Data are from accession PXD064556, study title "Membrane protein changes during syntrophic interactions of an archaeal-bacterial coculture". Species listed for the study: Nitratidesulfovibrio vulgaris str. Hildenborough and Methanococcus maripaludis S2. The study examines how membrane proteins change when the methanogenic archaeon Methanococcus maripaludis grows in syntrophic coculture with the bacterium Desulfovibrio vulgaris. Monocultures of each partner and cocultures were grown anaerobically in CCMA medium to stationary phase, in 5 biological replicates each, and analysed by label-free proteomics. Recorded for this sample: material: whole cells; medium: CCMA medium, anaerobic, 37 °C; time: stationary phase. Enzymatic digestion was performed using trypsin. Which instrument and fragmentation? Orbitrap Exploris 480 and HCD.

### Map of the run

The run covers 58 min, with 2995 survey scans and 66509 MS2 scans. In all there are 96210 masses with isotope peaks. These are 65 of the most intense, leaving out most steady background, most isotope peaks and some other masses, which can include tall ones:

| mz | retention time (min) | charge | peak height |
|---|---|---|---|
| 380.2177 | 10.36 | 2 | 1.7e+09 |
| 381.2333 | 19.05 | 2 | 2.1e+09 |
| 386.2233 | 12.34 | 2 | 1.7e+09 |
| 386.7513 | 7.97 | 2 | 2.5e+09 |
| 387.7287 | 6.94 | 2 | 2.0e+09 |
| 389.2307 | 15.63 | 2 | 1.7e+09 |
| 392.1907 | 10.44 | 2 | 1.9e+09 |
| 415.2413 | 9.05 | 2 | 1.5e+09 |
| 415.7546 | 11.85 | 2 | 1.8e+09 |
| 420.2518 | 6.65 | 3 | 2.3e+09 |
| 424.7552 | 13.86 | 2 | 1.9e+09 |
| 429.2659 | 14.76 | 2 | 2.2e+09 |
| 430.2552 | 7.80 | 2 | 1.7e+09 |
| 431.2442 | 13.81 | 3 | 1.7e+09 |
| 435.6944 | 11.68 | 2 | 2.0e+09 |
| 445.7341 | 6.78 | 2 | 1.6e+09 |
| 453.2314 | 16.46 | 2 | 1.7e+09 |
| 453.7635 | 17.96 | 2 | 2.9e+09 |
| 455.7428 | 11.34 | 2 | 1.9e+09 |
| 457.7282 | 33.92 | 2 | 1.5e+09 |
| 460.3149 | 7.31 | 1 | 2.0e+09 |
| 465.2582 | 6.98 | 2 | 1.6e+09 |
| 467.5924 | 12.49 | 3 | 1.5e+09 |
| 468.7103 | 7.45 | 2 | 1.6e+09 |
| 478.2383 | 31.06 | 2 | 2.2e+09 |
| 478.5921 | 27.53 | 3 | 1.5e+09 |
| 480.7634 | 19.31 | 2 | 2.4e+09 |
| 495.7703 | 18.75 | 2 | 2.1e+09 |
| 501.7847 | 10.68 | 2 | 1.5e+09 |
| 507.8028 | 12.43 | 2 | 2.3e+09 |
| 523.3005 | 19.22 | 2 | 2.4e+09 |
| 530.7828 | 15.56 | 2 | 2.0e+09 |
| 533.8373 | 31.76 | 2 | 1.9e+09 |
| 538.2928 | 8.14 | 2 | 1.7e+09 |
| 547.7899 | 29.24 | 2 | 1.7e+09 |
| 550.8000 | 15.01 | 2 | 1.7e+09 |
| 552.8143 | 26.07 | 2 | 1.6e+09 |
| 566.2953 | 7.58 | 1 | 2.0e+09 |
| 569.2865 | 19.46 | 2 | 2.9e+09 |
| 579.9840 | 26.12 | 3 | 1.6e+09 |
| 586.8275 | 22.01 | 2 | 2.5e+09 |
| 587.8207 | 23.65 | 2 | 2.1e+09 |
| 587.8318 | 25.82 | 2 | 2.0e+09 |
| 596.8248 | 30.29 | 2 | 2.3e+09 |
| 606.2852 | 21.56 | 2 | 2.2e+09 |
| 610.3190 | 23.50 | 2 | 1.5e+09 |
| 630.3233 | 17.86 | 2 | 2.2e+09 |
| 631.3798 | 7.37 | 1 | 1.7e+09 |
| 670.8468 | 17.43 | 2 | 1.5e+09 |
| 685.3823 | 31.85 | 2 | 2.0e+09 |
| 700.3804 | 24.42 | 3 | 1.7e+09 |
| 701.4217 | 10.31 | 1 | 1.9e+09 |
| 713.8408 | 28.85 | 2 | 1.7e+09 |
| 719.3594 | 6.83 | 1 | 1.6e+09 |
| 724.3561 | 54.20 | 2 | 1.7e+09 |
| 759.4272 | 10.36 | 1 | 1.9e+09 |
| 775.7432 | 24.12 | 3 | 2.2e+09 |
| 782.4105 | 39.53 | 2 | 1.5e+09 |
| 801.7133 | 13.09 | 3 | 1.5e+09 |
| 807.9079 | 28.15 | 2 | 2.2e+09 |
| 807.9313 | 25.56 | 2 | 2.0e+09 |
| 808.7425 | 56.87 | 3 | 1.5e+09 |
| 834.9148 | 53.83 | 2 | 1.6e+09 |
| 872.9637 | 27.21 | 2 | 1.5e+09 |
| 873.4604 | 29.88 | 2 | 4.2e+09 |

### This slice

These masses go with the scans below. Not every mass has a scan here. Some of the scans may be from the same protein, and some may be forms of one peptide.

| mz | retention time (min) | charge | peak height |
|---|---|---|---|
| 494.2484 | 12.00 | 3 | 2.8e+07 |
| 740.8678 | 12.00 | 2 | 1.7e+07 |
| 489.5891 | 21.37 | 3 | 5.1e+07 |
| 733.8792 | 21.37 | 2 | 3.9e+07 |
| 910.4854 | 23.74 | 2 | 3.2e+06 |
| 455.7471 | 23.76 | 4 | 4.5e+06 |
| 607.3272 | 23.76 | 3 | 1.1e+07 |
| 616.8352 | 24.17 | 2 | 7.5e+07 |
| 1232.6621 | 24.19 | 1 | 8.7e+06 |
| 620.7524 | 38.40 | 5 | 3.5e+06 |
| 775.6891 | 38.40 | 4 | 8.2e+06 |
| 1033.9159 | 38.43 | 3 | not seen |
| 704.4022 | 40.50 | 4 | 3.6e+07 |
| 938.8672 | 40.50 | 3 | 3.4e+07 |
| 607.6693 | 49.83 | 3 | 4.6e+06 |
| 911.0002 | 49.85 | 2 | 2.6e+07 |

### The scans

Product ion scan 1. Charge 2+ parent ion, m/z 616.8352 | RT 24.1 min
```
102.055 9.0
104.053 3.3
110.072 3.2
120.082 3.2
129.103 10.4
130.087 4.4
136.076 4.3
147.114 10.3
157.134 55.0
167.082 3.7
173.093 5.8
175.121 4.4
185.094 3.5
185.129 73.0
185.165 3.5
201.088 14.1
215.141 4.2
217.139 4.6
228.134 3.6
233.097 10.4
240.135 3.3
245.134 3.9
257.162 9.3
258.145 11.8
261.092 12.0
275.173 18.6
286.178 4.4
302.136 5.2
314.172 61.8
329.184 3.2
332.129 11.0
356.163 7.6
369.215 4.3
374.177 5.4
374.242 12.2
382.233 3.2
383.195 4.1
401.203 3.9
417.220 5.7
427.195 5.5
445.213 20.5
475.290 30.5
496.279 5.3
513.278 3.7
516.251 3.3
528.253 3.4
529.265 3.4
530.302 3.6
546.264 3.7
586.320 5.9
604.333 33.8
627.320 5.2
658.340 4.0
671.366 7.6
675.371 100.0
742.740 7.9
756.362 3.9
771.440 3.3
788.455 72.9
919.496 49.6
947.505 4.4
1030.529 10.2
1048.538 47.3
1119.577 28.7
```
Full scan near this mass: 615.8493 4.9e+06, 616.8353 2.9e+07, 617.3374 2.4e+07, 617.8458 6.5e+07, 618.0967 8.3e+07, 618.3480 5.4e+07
Peak labels:
  147.114 y1
  275.173 y2
  374.242 y3
  475.290 y4
  604.333 y5
  675.371 y6
  788.455 y7
  919.496 y8
  1048.538 y9
  1119.577 y10
  185.129 b2
  314.172 b3
  445.213 b4
  129.103 y1-18
  130.087 y1-17
  257.162 y2-18
  258.145 y2-17
  586.320 y5-18
  658.340 y6-17
  329.184 y6-18^2
  1030.529 y9-18
  157.134 a2
  286.178 a3
  417.220 a4
  173.093 int(AE-28)
  201.088 int(AE)
  217.139 int(ML-28)
  228.134 int(VQ)
  233.097 int(EM-28)
  245.134 int(ML)
  261.092 int(EM)
  302.136 int(AET)
  332.129 int(AEM)
  356.163 int(EML-18)
  374.177 int(EML)
  401.203 int(AETV)
  102.055 E immonium
  104.053 M immonium
Match: LAEMLAETVQK - 0.99

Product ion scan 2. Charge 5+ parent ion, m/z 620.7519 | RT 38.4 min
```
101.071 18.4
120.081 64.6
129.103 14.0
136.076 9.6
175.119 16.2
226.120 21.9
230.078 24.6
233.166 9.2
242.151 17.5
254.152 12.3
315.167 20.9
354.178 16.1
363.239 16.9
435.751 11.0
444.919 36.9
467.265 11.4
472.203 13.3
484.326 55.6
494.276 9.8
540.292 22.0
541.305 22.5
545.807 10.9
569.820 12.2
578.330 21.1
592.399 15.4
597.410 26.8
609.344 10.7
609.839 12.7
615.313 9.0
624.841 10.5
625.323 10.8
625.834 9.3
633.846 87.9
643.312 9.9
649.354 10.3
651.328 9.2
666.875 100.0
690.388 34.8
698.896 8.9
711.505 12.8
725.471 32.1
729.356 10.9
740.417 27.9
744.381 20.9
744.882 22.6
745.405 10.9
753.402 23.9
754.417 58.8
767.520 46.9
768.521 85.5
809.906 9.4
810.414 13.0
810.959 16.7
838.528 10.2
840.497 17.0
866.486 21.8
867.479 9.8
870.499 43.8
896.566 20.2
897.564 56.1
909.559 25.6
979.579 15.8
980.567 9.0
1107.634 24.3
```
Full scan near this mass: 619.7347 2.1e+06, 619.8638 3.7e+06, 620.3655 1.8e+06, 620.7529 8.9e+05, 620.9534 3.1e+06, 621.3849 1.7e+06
Peak labels:
  175.119 y1
  540.292 y4
  753.402 y6
  866.486 y7
  979.579 y8
  1107.634 y9
  666.875 y11^2
  444.919 y11^3
  740.417 y12^2
  541.305 b10^2
  569.820 b11^2
  633.846 b12^2
  690.388 b13^2
  754.417 b14^2
  810.959 b15^2
  545.807 y9-17^2
  609.344 y10-18^2
  609.839 y10-17^2
  624.841 b12-18^2
  226.120 int(PQ)
  242.151 int(QL)
  354.178 int(PQQ)
  467.265 int(PQQL)
  101.071 Q immonium
  120.081 F immonium
Match: ERGKPLSELAGQLQLFPQQLINVHVER - 0.99
Further peaks fit a co-eluting peptide: GGDLEGLIPLVR (2+), giving b3 230.078, b5 472.203, y4 484.326, y5 597.410, y7 767.520

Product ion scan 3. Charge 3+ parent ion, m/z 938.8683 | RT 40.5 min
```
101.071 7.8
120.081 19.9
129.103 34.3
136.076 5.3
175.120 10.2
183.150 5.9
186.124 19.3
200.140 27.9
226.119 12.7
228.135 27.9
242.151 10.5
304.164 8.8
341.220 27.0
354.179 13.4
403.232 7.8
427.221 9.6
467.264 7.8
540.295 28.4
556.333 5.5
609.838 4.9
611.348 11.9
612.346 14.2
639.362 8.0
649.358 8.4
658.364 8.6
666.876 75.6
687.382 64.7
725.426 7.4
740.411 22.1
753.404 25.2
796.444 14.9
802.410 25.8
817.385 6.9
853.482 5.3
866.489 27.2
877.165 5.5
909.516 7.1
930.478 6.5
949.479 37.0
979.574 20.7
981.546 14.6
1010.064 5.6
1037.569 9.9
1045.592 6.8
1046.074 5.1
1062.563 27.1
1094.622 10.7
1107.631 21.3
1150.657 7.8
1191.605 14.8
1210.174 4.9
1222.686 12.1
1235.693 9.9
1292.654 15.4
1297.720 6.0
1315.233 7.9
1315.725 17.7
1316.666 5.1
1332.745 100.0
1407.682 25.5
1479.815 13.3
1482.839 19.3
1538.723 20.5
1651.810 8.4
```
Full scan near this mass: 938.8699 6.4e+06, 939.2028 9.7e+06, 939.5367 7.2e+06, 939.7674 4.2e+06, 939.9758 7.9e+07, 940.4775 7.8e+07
Relative to scan 2, the neutral mass is about 285.14 Da lighter. Shared peaks include scan 2's y1, y4, y6, y7, y8, y9, y11^2 and y12^2.
Peak labels:
  175.120 y1
  304.164 y2
  403.232 y3
  540.295 y4
  639.362 y5
  753.404 y6
  866.489 y7
  979.574 y8
  1107.631 y9
  1235.693 y10
  1332.745 y11
  666.876 y11^2
  1479.815 y12
  740.411 y12^2
  1010.064 y17^2
  1045.592 y18^2
  1210.174 y21^2
  1315.233 y23^2
  186.124 b2
  242.151 b5^2
  725.426 b7
  853.482 b9
  981.546 b10
  1094.622 b11
  1222.686 b12
  1482.839 b14
  609.838 y10-17^2
  1315.725 y11-17
  658.364 y11-17^2
  200.140 int(IN-28)
  226.119 int(PQ)
  228.135 int(IN)
  341.220 int(LIN)
  354.179 int(PQQ)
  427.221 int(PLSE)
  467.264 int(PQQL)
  101.071 Q immonium
  120.081 F immonium
Match: GKPLSELAGQLQLFPQQLINVHVER - 0.99

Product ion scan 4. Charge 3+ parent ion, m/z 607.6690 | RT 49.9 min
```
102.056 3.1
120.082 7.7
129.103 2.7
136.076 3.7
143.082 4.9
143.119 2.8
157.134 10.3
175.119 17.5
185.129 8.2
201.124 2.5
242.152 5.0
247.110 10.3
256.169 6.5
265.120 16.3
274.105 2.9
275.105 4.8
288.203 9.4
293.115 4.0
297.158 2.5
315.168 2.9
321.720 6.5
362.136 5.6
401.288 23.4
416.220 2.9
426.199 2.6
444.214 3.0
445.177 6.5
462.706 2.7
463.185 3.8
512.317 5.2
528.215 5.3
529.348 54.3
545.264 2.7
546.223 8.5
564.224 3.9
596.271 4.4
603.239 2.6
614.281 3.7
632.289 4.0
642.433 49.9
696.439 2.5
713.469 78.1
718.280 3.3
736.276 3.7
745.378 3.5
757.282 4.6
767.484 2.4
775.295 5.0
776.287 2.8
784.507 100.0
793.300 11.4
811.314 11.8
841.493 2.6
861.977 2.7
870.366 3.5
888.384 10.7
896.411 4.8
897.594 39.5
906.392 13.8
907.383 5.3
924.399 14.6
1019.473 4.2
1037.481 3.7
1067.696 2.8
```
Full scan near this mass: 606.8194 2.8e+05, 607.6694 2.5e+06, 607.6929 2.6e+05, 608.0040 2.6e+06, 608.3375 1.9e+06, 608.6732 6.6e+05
Peak labels:
  175.119 y1
  288.203 y2
  401.288 y3
  529.348 y4
  642.433 y5
  321.720 y5^2
  713.469 y6
  784.507 y7
  897.594 y8
  1067.696 y10
  293.115 b2
  811.314 b8
  924.399 b9
  1037.481 b10
  512.317 y4-17
  696.439 y6-17
  767.484 y7-17
  275.105 b2-18
  362.136 b3-18
  463.185 b4-18
  736.276 b7-18
  793.300 b8-18
  906.392 b9-18
  1019.473 b10-18
  102.056 a1
  265.120 a2
  143.082 int(AA)
  157.134 int(LA-28)
  185.129 int(LA)
  242.152 int(LQ)
  274.105 int(TGD)
  136.076 Y immonium
Match: EYSTTGDGLLAALQILR - 0.99

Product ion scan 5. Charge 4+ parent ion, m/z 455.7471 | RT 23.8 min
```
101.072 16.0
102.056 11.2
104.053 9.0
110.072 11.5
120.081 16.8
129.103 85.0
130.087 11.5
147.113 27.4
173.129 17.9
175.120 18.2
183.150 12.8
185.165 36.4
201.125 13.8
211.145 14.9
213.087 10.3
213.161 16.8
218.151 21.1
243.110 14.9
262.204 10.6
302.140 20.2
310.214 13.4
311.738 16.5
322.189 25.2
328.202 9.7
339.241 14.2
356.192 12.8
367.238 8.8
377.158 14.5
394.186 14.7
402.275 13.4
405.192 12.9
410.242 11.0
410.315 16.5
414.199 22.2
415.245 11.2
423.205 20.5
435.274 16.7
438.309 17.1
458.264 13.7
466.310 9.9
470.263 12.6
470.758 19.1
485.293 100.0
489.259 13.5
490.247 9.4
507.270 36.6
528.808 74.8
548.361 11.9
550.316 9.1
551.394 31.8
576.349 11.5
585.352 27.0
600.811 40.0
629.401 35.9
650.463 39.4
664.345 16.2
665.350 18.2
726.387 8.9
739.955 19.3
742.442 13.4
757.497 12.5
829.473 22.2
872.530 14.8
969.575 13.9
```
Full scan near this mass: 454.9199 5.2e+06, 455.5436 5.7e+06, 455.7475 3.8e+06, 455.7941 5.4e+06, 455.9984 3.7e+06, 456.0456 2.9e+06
Peak labels:
  175.120 y1
  322.189 y2
  435.274 y3
  548.361 y4
  742.442 y6
  829.473 y7
  415.245 y7^2
  600.811 y11^2
  394.186 b4
  507.270 b5
  470.263 y8-18^2
  470.758 y8-17^2
  377.158 b4-17
  489.259 b5-18
  490.247 b5-17
  101.072 a1
  102.056 E immonium
  110.072 H immonium
  120.081 F immonium
Match: QHGALLGGEQSGHLIFR - 0.99
Further peaks fit a co-eluting peptide: LVKPLVLSPDKGAVALAK (4+), giving y1 147.113, b2 213.161, y2 218.151, y4 402.275, b4 438.309, b5 551.394, y7 629.401, b6 650.463, y8 757.497, y9 872.530, y10 969.575

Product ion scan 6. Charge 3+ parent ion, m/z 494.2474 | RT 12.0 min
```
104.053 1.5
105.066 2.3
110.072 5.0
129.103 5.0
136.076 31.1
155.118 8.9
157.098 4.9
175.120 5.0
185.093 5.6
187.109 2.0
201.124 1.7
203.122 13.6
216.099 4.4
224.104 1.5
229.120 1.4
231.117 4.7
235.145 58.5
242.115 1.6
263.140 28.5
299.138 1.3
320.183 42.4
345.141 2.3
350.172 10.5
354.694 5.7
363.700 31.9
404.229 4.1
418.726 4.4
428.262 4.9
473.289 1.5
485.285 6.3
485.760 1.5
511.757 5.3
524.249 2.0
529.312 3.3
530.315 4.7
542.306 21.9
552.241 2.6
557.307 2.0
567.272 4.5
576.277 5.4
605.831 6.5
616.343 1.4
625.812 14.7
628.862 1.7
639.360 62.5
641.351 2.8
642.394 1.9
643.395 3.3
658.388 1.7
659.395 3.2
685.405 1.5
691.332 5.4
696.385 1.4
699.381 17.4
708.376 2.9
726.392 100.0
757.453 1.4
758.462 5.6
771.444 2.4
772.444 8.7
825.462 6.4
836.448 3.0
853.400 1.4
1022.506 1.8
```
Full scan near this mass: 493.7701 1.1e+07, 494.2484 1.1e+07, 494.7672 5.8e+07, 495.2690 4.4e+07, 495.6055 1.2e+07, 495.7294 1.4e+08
Peak labels:
  175.120 y1
  473.289 y4
  699.381 y6
  836.448 y7
  418.726 y7^2
  1022.506 y9
  511.757 y9^2
  576.277 y10^2
  625.812 y11^2
  691.332 y12^2
  231.117 b2
  567.272 y10-18^2
  203.122 a2
  104.053 M immonium
  110.072 H immonium
Match: VMVEGEHPEQVAR - 0.99

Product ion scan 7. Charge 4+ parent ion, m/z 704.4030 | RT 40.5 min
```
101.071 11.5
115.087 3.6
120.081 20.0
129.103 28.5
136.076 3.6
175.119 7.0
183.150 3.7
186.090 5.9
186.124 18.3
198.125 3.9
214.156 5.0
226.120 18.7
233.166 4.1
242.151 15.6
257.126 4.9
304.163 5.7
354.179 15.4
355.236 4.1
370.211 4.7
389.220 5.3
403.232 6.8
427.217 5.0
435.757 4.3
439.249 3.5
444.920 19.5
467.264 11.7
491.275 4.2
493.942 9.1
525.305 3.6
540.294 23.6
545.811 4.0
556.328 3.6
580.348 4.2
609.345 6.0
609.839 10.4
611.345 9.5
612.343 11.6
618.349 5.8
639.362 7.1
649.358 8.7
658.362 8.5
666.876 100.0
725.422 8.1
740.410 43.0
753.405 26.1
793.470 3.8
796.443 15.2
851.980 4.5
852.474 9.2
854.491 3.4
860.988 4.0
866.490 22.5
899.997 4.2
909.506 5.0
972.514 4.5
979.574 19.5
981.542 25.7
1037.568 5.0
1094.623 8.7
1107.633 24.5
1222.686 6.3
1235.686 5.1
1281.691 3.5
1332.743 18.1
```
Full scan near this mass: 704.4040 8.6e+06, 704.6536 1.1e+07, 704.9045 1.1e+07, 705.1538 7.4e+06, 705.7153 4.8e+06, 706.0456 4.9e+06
The same neutral mass as scan 3, at another charge and at about the same time. Recurring here: scan 3's y6, y7, y8, y9, y10, y11, y11^2 and y12^2.
Peak labels:
  175.119 y1
  304.163 y2
  403.232 y3
  540.294 y4
  639.362 y5
  753.405 y6
  866.490 y7
  979.574 y8
  1107.633 y9
  1235.686 y10
  618.349 y10^2
  1332.743 y11
  666.876 y11^2
  444.920 y11^3
  740.410 y12^2
  493.942 y12^3
  860.988 y14^2
  186.124 b2
  242.151 b5^2
  612.343 b6
  725.422 b7
  981.542 b10
  491.275 b10^2
  1094.623 b11
  1222.686 b12
  545.811 y9-17^2
  609.345 y10-18^2
  609.839 y10-17^2
  658.362 y11-17^2
  851.980 y14-18^2
  852.474 y14-17^2
  909.506 b17-18^2
  186.090 int(GQ)
  198.125 int(PQ-28)
  226.120 int(PQ)
  257.126 int(QQ)
  354.179 int(PQQ)
  355.236 int(LQL)
  370.211 int(QLQ)
  389.220 int(QLF)
  467.264 int(PQQL)
  580.348 int(PQQLI)
  611.345 int(PLSELA)
  101.071 Q immonium
  120.081 F immonium
Match: GKPLSELAGQLQLFPQQLINVHVER - 0.99

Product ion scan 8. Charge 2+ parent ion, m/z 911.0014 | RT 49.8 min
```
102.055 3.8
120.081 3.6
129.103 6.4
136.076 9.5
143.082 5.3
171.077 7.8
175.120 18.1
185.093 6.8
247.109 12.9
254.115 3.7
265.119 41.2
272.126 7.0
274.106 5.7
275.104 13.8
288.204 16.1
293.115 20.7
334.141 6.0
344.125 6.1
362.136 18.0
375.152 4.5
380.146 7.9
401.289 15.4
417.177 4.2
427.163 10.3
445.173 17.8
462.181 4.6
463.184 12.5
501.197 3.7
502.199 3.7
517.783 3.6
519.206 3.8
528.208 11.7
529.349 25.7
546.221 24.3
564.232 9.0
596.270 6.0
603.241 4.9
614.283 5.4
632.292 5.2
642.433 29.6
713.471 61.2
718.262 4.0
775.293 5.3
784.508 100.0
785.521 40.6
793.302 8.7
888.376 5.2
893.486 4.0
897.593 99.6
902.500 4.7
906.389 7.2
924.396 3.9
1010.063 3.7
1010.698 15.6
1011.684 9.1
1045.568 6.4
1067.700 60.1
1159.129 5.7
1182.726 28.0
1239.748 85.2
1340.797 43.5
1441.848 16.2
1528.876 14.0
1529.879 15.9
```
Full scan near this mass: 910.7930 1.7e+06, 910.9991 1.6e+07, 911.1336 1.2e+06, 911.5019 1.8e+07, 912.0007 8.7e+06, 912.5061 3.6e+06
The same neutral mass as scan 4, in a different charge state and at about the same time. Recurring here: scan 4's y2, y3, y4, y5, y6, y7, y8 and y10.
Peak labels:
  175.120 y1
  288.204 y2
  401.289 y3
  529.349 y4
  642.433 y5
  713.471 y6
  784.508 y7
  897.593 y8
  1067.700 y10
  1182.726 y11
  1239.748 y12
  1340.797 y13
  1441.848 y14
  1528.876 y15
  293.115 b2
  380.146 b3
  924.396 b9
  275.104 b2-18
  362.136 b3-18
  463.184 b4-18
  564.232 b5-18
  793.302 b8-18
  906.389 b9-18
  102.055 a1
  265.119 a2
  143.082 int(AA)
  274.106 int(TGD)
  375.152 int(TTGD)
  136.076 Y immonium
  1529.879 y15 M+1
Match: EYSTTGDGLLAALQILR - 0.99

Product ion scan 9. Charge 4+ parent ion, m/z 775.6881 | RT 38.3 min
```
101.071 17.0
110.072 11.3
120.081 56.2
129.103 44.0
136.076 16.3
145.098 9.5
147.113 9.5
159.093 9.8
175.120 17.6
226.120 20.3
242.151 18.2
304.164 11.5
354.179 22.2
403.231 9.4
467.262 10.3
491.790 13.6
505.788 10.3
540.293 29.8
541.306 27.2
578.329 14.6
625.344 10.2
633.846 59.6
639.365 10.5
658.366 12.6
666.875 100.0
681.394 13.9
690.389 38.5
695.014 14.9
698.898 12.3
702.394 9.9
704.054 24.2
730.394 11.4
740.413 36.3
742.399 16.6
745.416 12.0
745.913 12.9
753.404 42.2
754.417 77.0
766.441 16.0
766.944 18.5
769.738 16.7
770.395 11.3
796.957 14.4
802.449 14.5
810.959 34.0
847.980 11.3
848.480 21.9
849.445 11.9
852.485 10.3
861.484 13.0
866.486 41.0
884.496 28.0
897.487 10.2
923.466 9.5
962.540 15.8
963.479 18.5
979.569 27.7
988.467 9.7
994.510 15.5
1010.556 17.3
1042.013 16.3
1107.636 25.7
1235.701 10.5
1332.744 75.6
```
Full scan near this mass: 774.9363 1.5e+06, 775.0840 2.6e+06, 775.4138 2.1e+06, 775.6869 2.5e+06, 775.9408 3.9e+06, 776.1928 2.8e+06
The same neutral mass as scan 2, at another charge and at about the same time. Recurring here: scan 2's y1, y4, y6, y7, y8, y9, y11^2 and y12^2.
Peak labels:
  175.120 y1
  304.164 y2
  403.231 y3
  540.293 y4
  639.365 y5
  753.404 y6
  866.486 y7
  979.569 y8
  1107.636 y9
  1235.701 y10
  1332.744 y11
  666.875 y11^2
  740.413 y12^2
  796.957 y13^2
  897.487 b8
  1010.556 b9
  505.788 b9^2
  541.306 b10^2
  633.846 b12^2
  690.389 b13^2
  754.417 b14^2
  810.959 b15^2
  884.496 b16^2
  745.416 b20^3
  848.480 y7-18
  962.540 y8-17
  658.366 y11-17^2
  745.913 b14-17^2
  802.449 b15-17^2
  226.120 int(PQ)
  242.151 int(QL)
  354.179 int(PQQ)
  467.262 int(PQQL)
  101.071 Q immonium
  110.072 H immonium
  120.081 F immonium
Match: ERGKPLSELAGQLQLFPQQLINVHVER - 0.99

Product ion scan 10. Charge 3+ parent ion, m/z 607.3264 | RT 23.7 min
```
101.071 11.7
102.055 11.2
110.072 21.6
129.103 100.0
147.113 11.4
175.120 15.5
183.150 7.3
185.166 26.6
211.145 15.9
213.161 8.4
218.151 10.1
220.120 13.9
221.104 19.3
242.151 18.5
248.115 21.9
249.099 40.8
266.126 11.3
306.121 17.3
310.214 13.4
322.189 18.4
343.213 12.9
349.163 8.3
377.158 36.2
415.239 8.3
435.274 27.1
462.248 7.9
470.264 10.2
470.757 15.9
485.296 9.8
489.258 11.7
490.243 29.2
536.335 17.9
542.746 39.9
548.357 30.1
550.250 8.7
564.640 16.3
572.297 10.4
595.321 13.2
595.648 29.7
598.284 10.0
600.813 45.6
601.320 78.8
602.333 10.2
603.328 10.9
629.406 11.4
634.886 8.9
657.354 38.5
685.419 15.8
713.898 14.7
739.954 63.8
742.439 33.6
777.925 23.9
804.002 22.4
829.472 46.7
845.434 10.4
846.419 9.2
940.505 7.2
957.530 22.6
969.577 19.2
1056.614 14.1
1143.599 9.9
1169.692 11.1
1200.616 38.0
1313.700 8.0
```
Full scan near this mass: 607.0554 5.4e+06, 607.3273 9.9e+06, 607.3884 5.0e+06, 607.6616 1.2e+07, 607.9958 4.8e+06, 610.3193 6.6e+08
Same neutral mass as scan 5, at another charge and at about the same time. Recurring here: scan 5's y1, y2, y3, y4, y6, y7, y7^2 and y11^2.
Peak labels:
  175.120 y1
  322.189 y2
  435.274 y3
  548.357 y4
  685.419 y5
  343.213 y5^2
  742.439 y6
  829.472 y7
  415.239 y7^2
  957.530 y8
  1143.599 y10
  572.297 y10^2
  1200.616 y11
  600.813 y11^2
  1313.700 y12
  657.354 y12^2
  713.898 y13^2
  777.925 y15^2
  564.640 y16^3
  266.126 b2
  940.505 y8-17
  470.264 y8-18^2
  470.757 y8-17^2
  248.115 b2-18
  249.099 b2-17
  306.121 b3-17
  377.158 b4-17
  489.258 b5-18
  490.243 b5-17
  603.328 b6-17
  845.434 b9-18
  846.419 b9-17
  101.071 a1
  601.320 p-18^3
  242.151 int(GAL)
  102.055 E immonium
  110.072 H immonium
Match: QHGALLGGEQSGHLIFR - 0.99

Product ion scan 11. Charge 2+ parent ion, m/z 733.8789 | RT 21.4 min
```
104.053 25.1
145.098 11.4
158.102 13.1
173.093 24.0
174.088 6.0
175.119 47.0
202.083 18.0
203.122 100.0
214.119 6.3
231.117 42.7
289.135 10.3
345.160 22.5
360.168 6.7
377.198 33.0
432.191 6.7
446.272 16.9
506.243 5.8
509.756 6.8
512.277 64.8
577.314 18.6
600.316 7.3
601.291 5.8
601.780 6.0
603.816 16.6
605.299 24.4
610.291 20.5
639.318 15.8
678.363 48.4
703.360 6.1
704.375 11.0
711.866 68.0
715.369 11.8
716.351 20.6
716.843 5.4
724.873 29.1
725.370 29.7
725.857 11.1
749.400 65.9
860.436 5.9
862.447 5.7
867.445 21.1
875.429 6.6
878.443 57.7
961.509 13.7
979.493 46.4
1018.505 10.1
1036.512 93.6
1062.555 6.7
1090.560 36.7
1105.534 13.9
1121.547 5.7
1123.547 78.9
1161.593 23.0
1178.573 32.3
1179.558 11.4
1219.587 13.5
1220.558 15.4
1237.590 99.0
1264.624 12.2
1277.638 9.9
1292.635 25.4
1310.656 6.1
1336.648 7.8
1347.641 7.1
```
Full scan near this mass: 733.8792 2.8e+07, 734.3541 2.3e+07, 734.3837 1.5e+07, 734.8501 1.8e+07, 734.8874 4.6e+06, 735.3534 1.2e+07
Peak labels:
  175.119 y1
  377.198 y3
  506.243 y4
  704.375 y6
  867.445 y7
  512.277 y8^2
  173.093 b2
  600.316 b6
  862.447 b8
  961.509 b9
  1090.560 b10
  1161.593 b11
  1292.635 b12
  289.135 y2-17
  360.168 y3-17
  1121.547 y9-17
  1178.573 y10-17
  1277.638 y11-17
  639.318 y11-17^2
  145.098 a2
  724.873 p-18^2
  725.370 p-17^2
  104.053 M immonium
Match: TAVGDRYVVEAMR - 0.99
Further peaks fit a co-eluting peptide: MVNSGTEATMSALR (2+), giving b2 231.117, b3 345.160, b4 432.191, y4 446.272, y5 577.314, y6 678.363, y7 749.400, y8 878.443, y9 979.493, y10 1036.512, y11 1123.547, y12 1237.590

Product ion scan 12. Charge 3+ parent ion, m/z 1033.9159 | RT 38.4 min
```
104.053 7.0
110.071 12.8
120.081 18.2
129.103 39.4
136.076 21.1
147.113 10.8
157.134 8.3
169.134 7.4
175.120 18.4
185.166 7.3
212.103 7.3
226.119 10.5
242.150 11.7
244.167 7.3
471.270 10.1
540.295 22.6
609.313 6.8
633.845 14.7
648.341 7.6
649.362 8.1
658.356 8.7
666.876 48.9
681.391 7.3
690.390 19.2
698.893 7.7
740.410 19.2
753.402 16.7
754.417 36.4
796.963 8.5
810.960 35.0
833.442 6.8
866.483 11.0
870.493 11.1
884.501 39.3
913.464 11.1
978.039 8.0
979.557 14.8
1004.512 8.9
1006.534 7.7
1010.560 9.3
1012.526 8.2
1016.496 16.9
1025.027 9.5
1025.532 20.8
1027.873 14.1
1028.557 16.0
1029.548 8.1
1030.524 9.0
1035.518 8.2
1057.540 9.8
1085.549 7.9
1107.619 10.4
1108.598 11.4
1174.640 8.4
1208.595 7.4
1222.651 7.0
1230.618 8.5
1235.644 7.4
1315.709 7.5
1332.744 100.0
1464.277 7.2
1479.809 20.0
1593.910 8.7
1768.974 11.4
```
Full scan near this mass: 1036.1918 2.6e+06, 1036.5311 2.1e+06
Same neutral mass as scan 9, at another charge and at about the same time. The peaks in common include that scan's y1, y4, y6, y7, y9, y11, y11^2 and y12^2.
Peak labels:
  175.120 y1
  540.295 y4
  753.402 y6
  866.483 y7
  1107.619 y9
  1332.744 y11
  666.876 y11^2
  1479.809 y12
  740.410 y12^2
  471.270 b4
  1010.560 b9
  633.845 b12^2
  690.390 b13^2
  754.417 b14^2
  810.960 b15^2
  884.501 b16^2
  1315.709 y11-17
  658.356 y11-17^2
  226.119 int(PQ)
  242.150 int(QL)
  110.071 H immonium
  120.081 F immonium
Match: ERGKPLSELAGQLQLFPQQLINVHVER - 0.99

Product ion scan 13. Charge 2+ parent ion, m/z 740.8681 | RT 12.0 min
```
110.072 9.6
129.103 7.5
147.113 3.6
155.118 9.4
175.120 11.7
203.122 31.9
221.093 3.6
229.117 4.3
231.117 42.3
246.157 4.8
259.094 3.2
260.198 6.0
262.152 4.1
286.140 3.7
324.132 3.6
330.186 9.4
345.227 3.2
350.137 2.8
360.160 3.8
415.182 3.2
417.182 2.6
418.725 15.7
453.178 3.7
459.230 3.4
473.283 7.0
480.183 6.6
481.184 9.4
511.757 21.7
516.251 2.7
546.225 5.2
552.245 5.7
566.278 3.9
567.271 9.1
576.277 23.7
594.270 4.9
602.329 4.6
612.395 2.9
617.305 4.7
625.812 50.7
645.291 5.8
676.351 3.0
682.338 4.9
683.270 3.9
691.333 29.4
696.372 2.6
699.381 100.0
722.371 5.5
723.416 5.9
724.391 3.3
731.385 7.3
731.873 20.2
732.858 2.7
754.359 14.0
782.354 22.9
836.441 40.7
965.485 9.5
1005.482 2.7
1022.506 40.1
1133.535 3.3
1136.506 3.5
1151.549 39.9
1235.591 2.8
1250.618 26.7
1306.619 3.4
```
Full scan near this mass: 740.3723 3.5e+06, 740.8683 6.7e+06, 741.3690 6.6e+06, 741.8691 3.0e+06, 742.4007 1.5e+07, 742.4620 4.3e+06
The same neutral mass as scan 6, at another charge and at about the same time. The peaks in common include that scan's y6, y7, y7^2, y9, y9^2, y10^2, y11^2 and y12^2.
Peak labels:
  175.120 y1
  246.157 y2
  345.227 y3
  473.283 y4
  602.329 y5
  699.381 y6
  836.441 y7
  418.725 y7^2
  965.485 y8
  1022.506 y9
  511.757 y9^2
  1151.549 y10
  576.277 y10^2
  1250.618 y11
  625.812 y11^2
  691.333 y12^2
  231.117 b2
  330.186 b3
  459.230 b4
  516.251 b5
  645.291 b6
  782.354 b7
  1136.506 b10
  1306.619 b12
  1005.482 y9-17
  1133.535 y10-18
  567.271 y10-18^2
  617.305 y11-17^2
  203.122 a2
  754.359 a7
  229.117 int(VE)
  286.140 int(VEG)
  324.132 int(GEH)
  360.160 int(MVE)
  415.182 int(VEGE)
  417.182 int(MVEG)
  453.178 int(EGEH)
  110.072 H immonium
Match: VMVEGEHPEQVAR - 0.99

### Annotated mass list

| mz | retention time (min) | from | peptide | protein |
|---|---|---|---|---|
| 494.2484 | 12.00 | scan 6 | VMVEGEHPEQVAR | glmM |
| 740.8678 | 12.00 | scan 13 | VMVEGEHPEQVAR | glmM |
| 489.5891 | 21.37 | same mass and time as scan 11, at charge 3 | TAVGDRYVVEAMR | glmM |
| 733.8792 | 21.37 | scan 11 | TAVGDRYVVEAMR | glmM |
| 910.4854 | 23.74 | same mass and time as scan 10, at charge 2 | QHGALLGGEQSGHLIFR | glmM |
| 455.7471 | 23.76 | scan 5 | QHGALLGGEQSGHLIFR | glmM |
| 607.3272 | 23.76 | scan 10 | QHGALLGGEQSGHLIFR | glmM |
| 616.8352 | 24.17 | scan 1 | LAEMLAETVQK | glmM |
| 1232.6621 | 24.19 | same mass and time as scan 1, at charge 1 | LAEMLAETVQK | glmM |
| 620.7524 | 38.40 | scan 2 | ERGKPLSELAGQLQLFPQQLINVHVER | glmM |
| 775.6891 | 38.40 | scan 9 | ERGKPLSELAGQLQLFPQQLINVHVER | glmM |
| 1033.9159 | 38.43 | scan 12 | ERGKPLSELAGQLQLFPQQLINVHVER | glmM |
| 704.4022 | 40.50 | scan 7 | GKPLSELAGQLQLFPQQLINVHVER | glmM |
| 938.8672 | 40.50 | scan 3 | GKPLSELAGQLQLFPQQLINVHVER | glmM |
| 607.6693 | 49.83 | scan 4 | EYSTTGDGLLAALQILR | glmM |
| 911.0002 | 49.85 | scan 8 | EYSTTGDGLLAALQILR | glmM |

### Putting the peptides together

- Scans 1, 2, 3, 4, 5, 6, 7, 8, 9, 10, 11, 12 and 13: 7 peptides of Phosphoglucosamine mutase (glmM, Q72CK1, Nitratidesulfovibrio vulgaris). These scans cover residues 308-354, 358-384 and 424-447 of its 450 residues.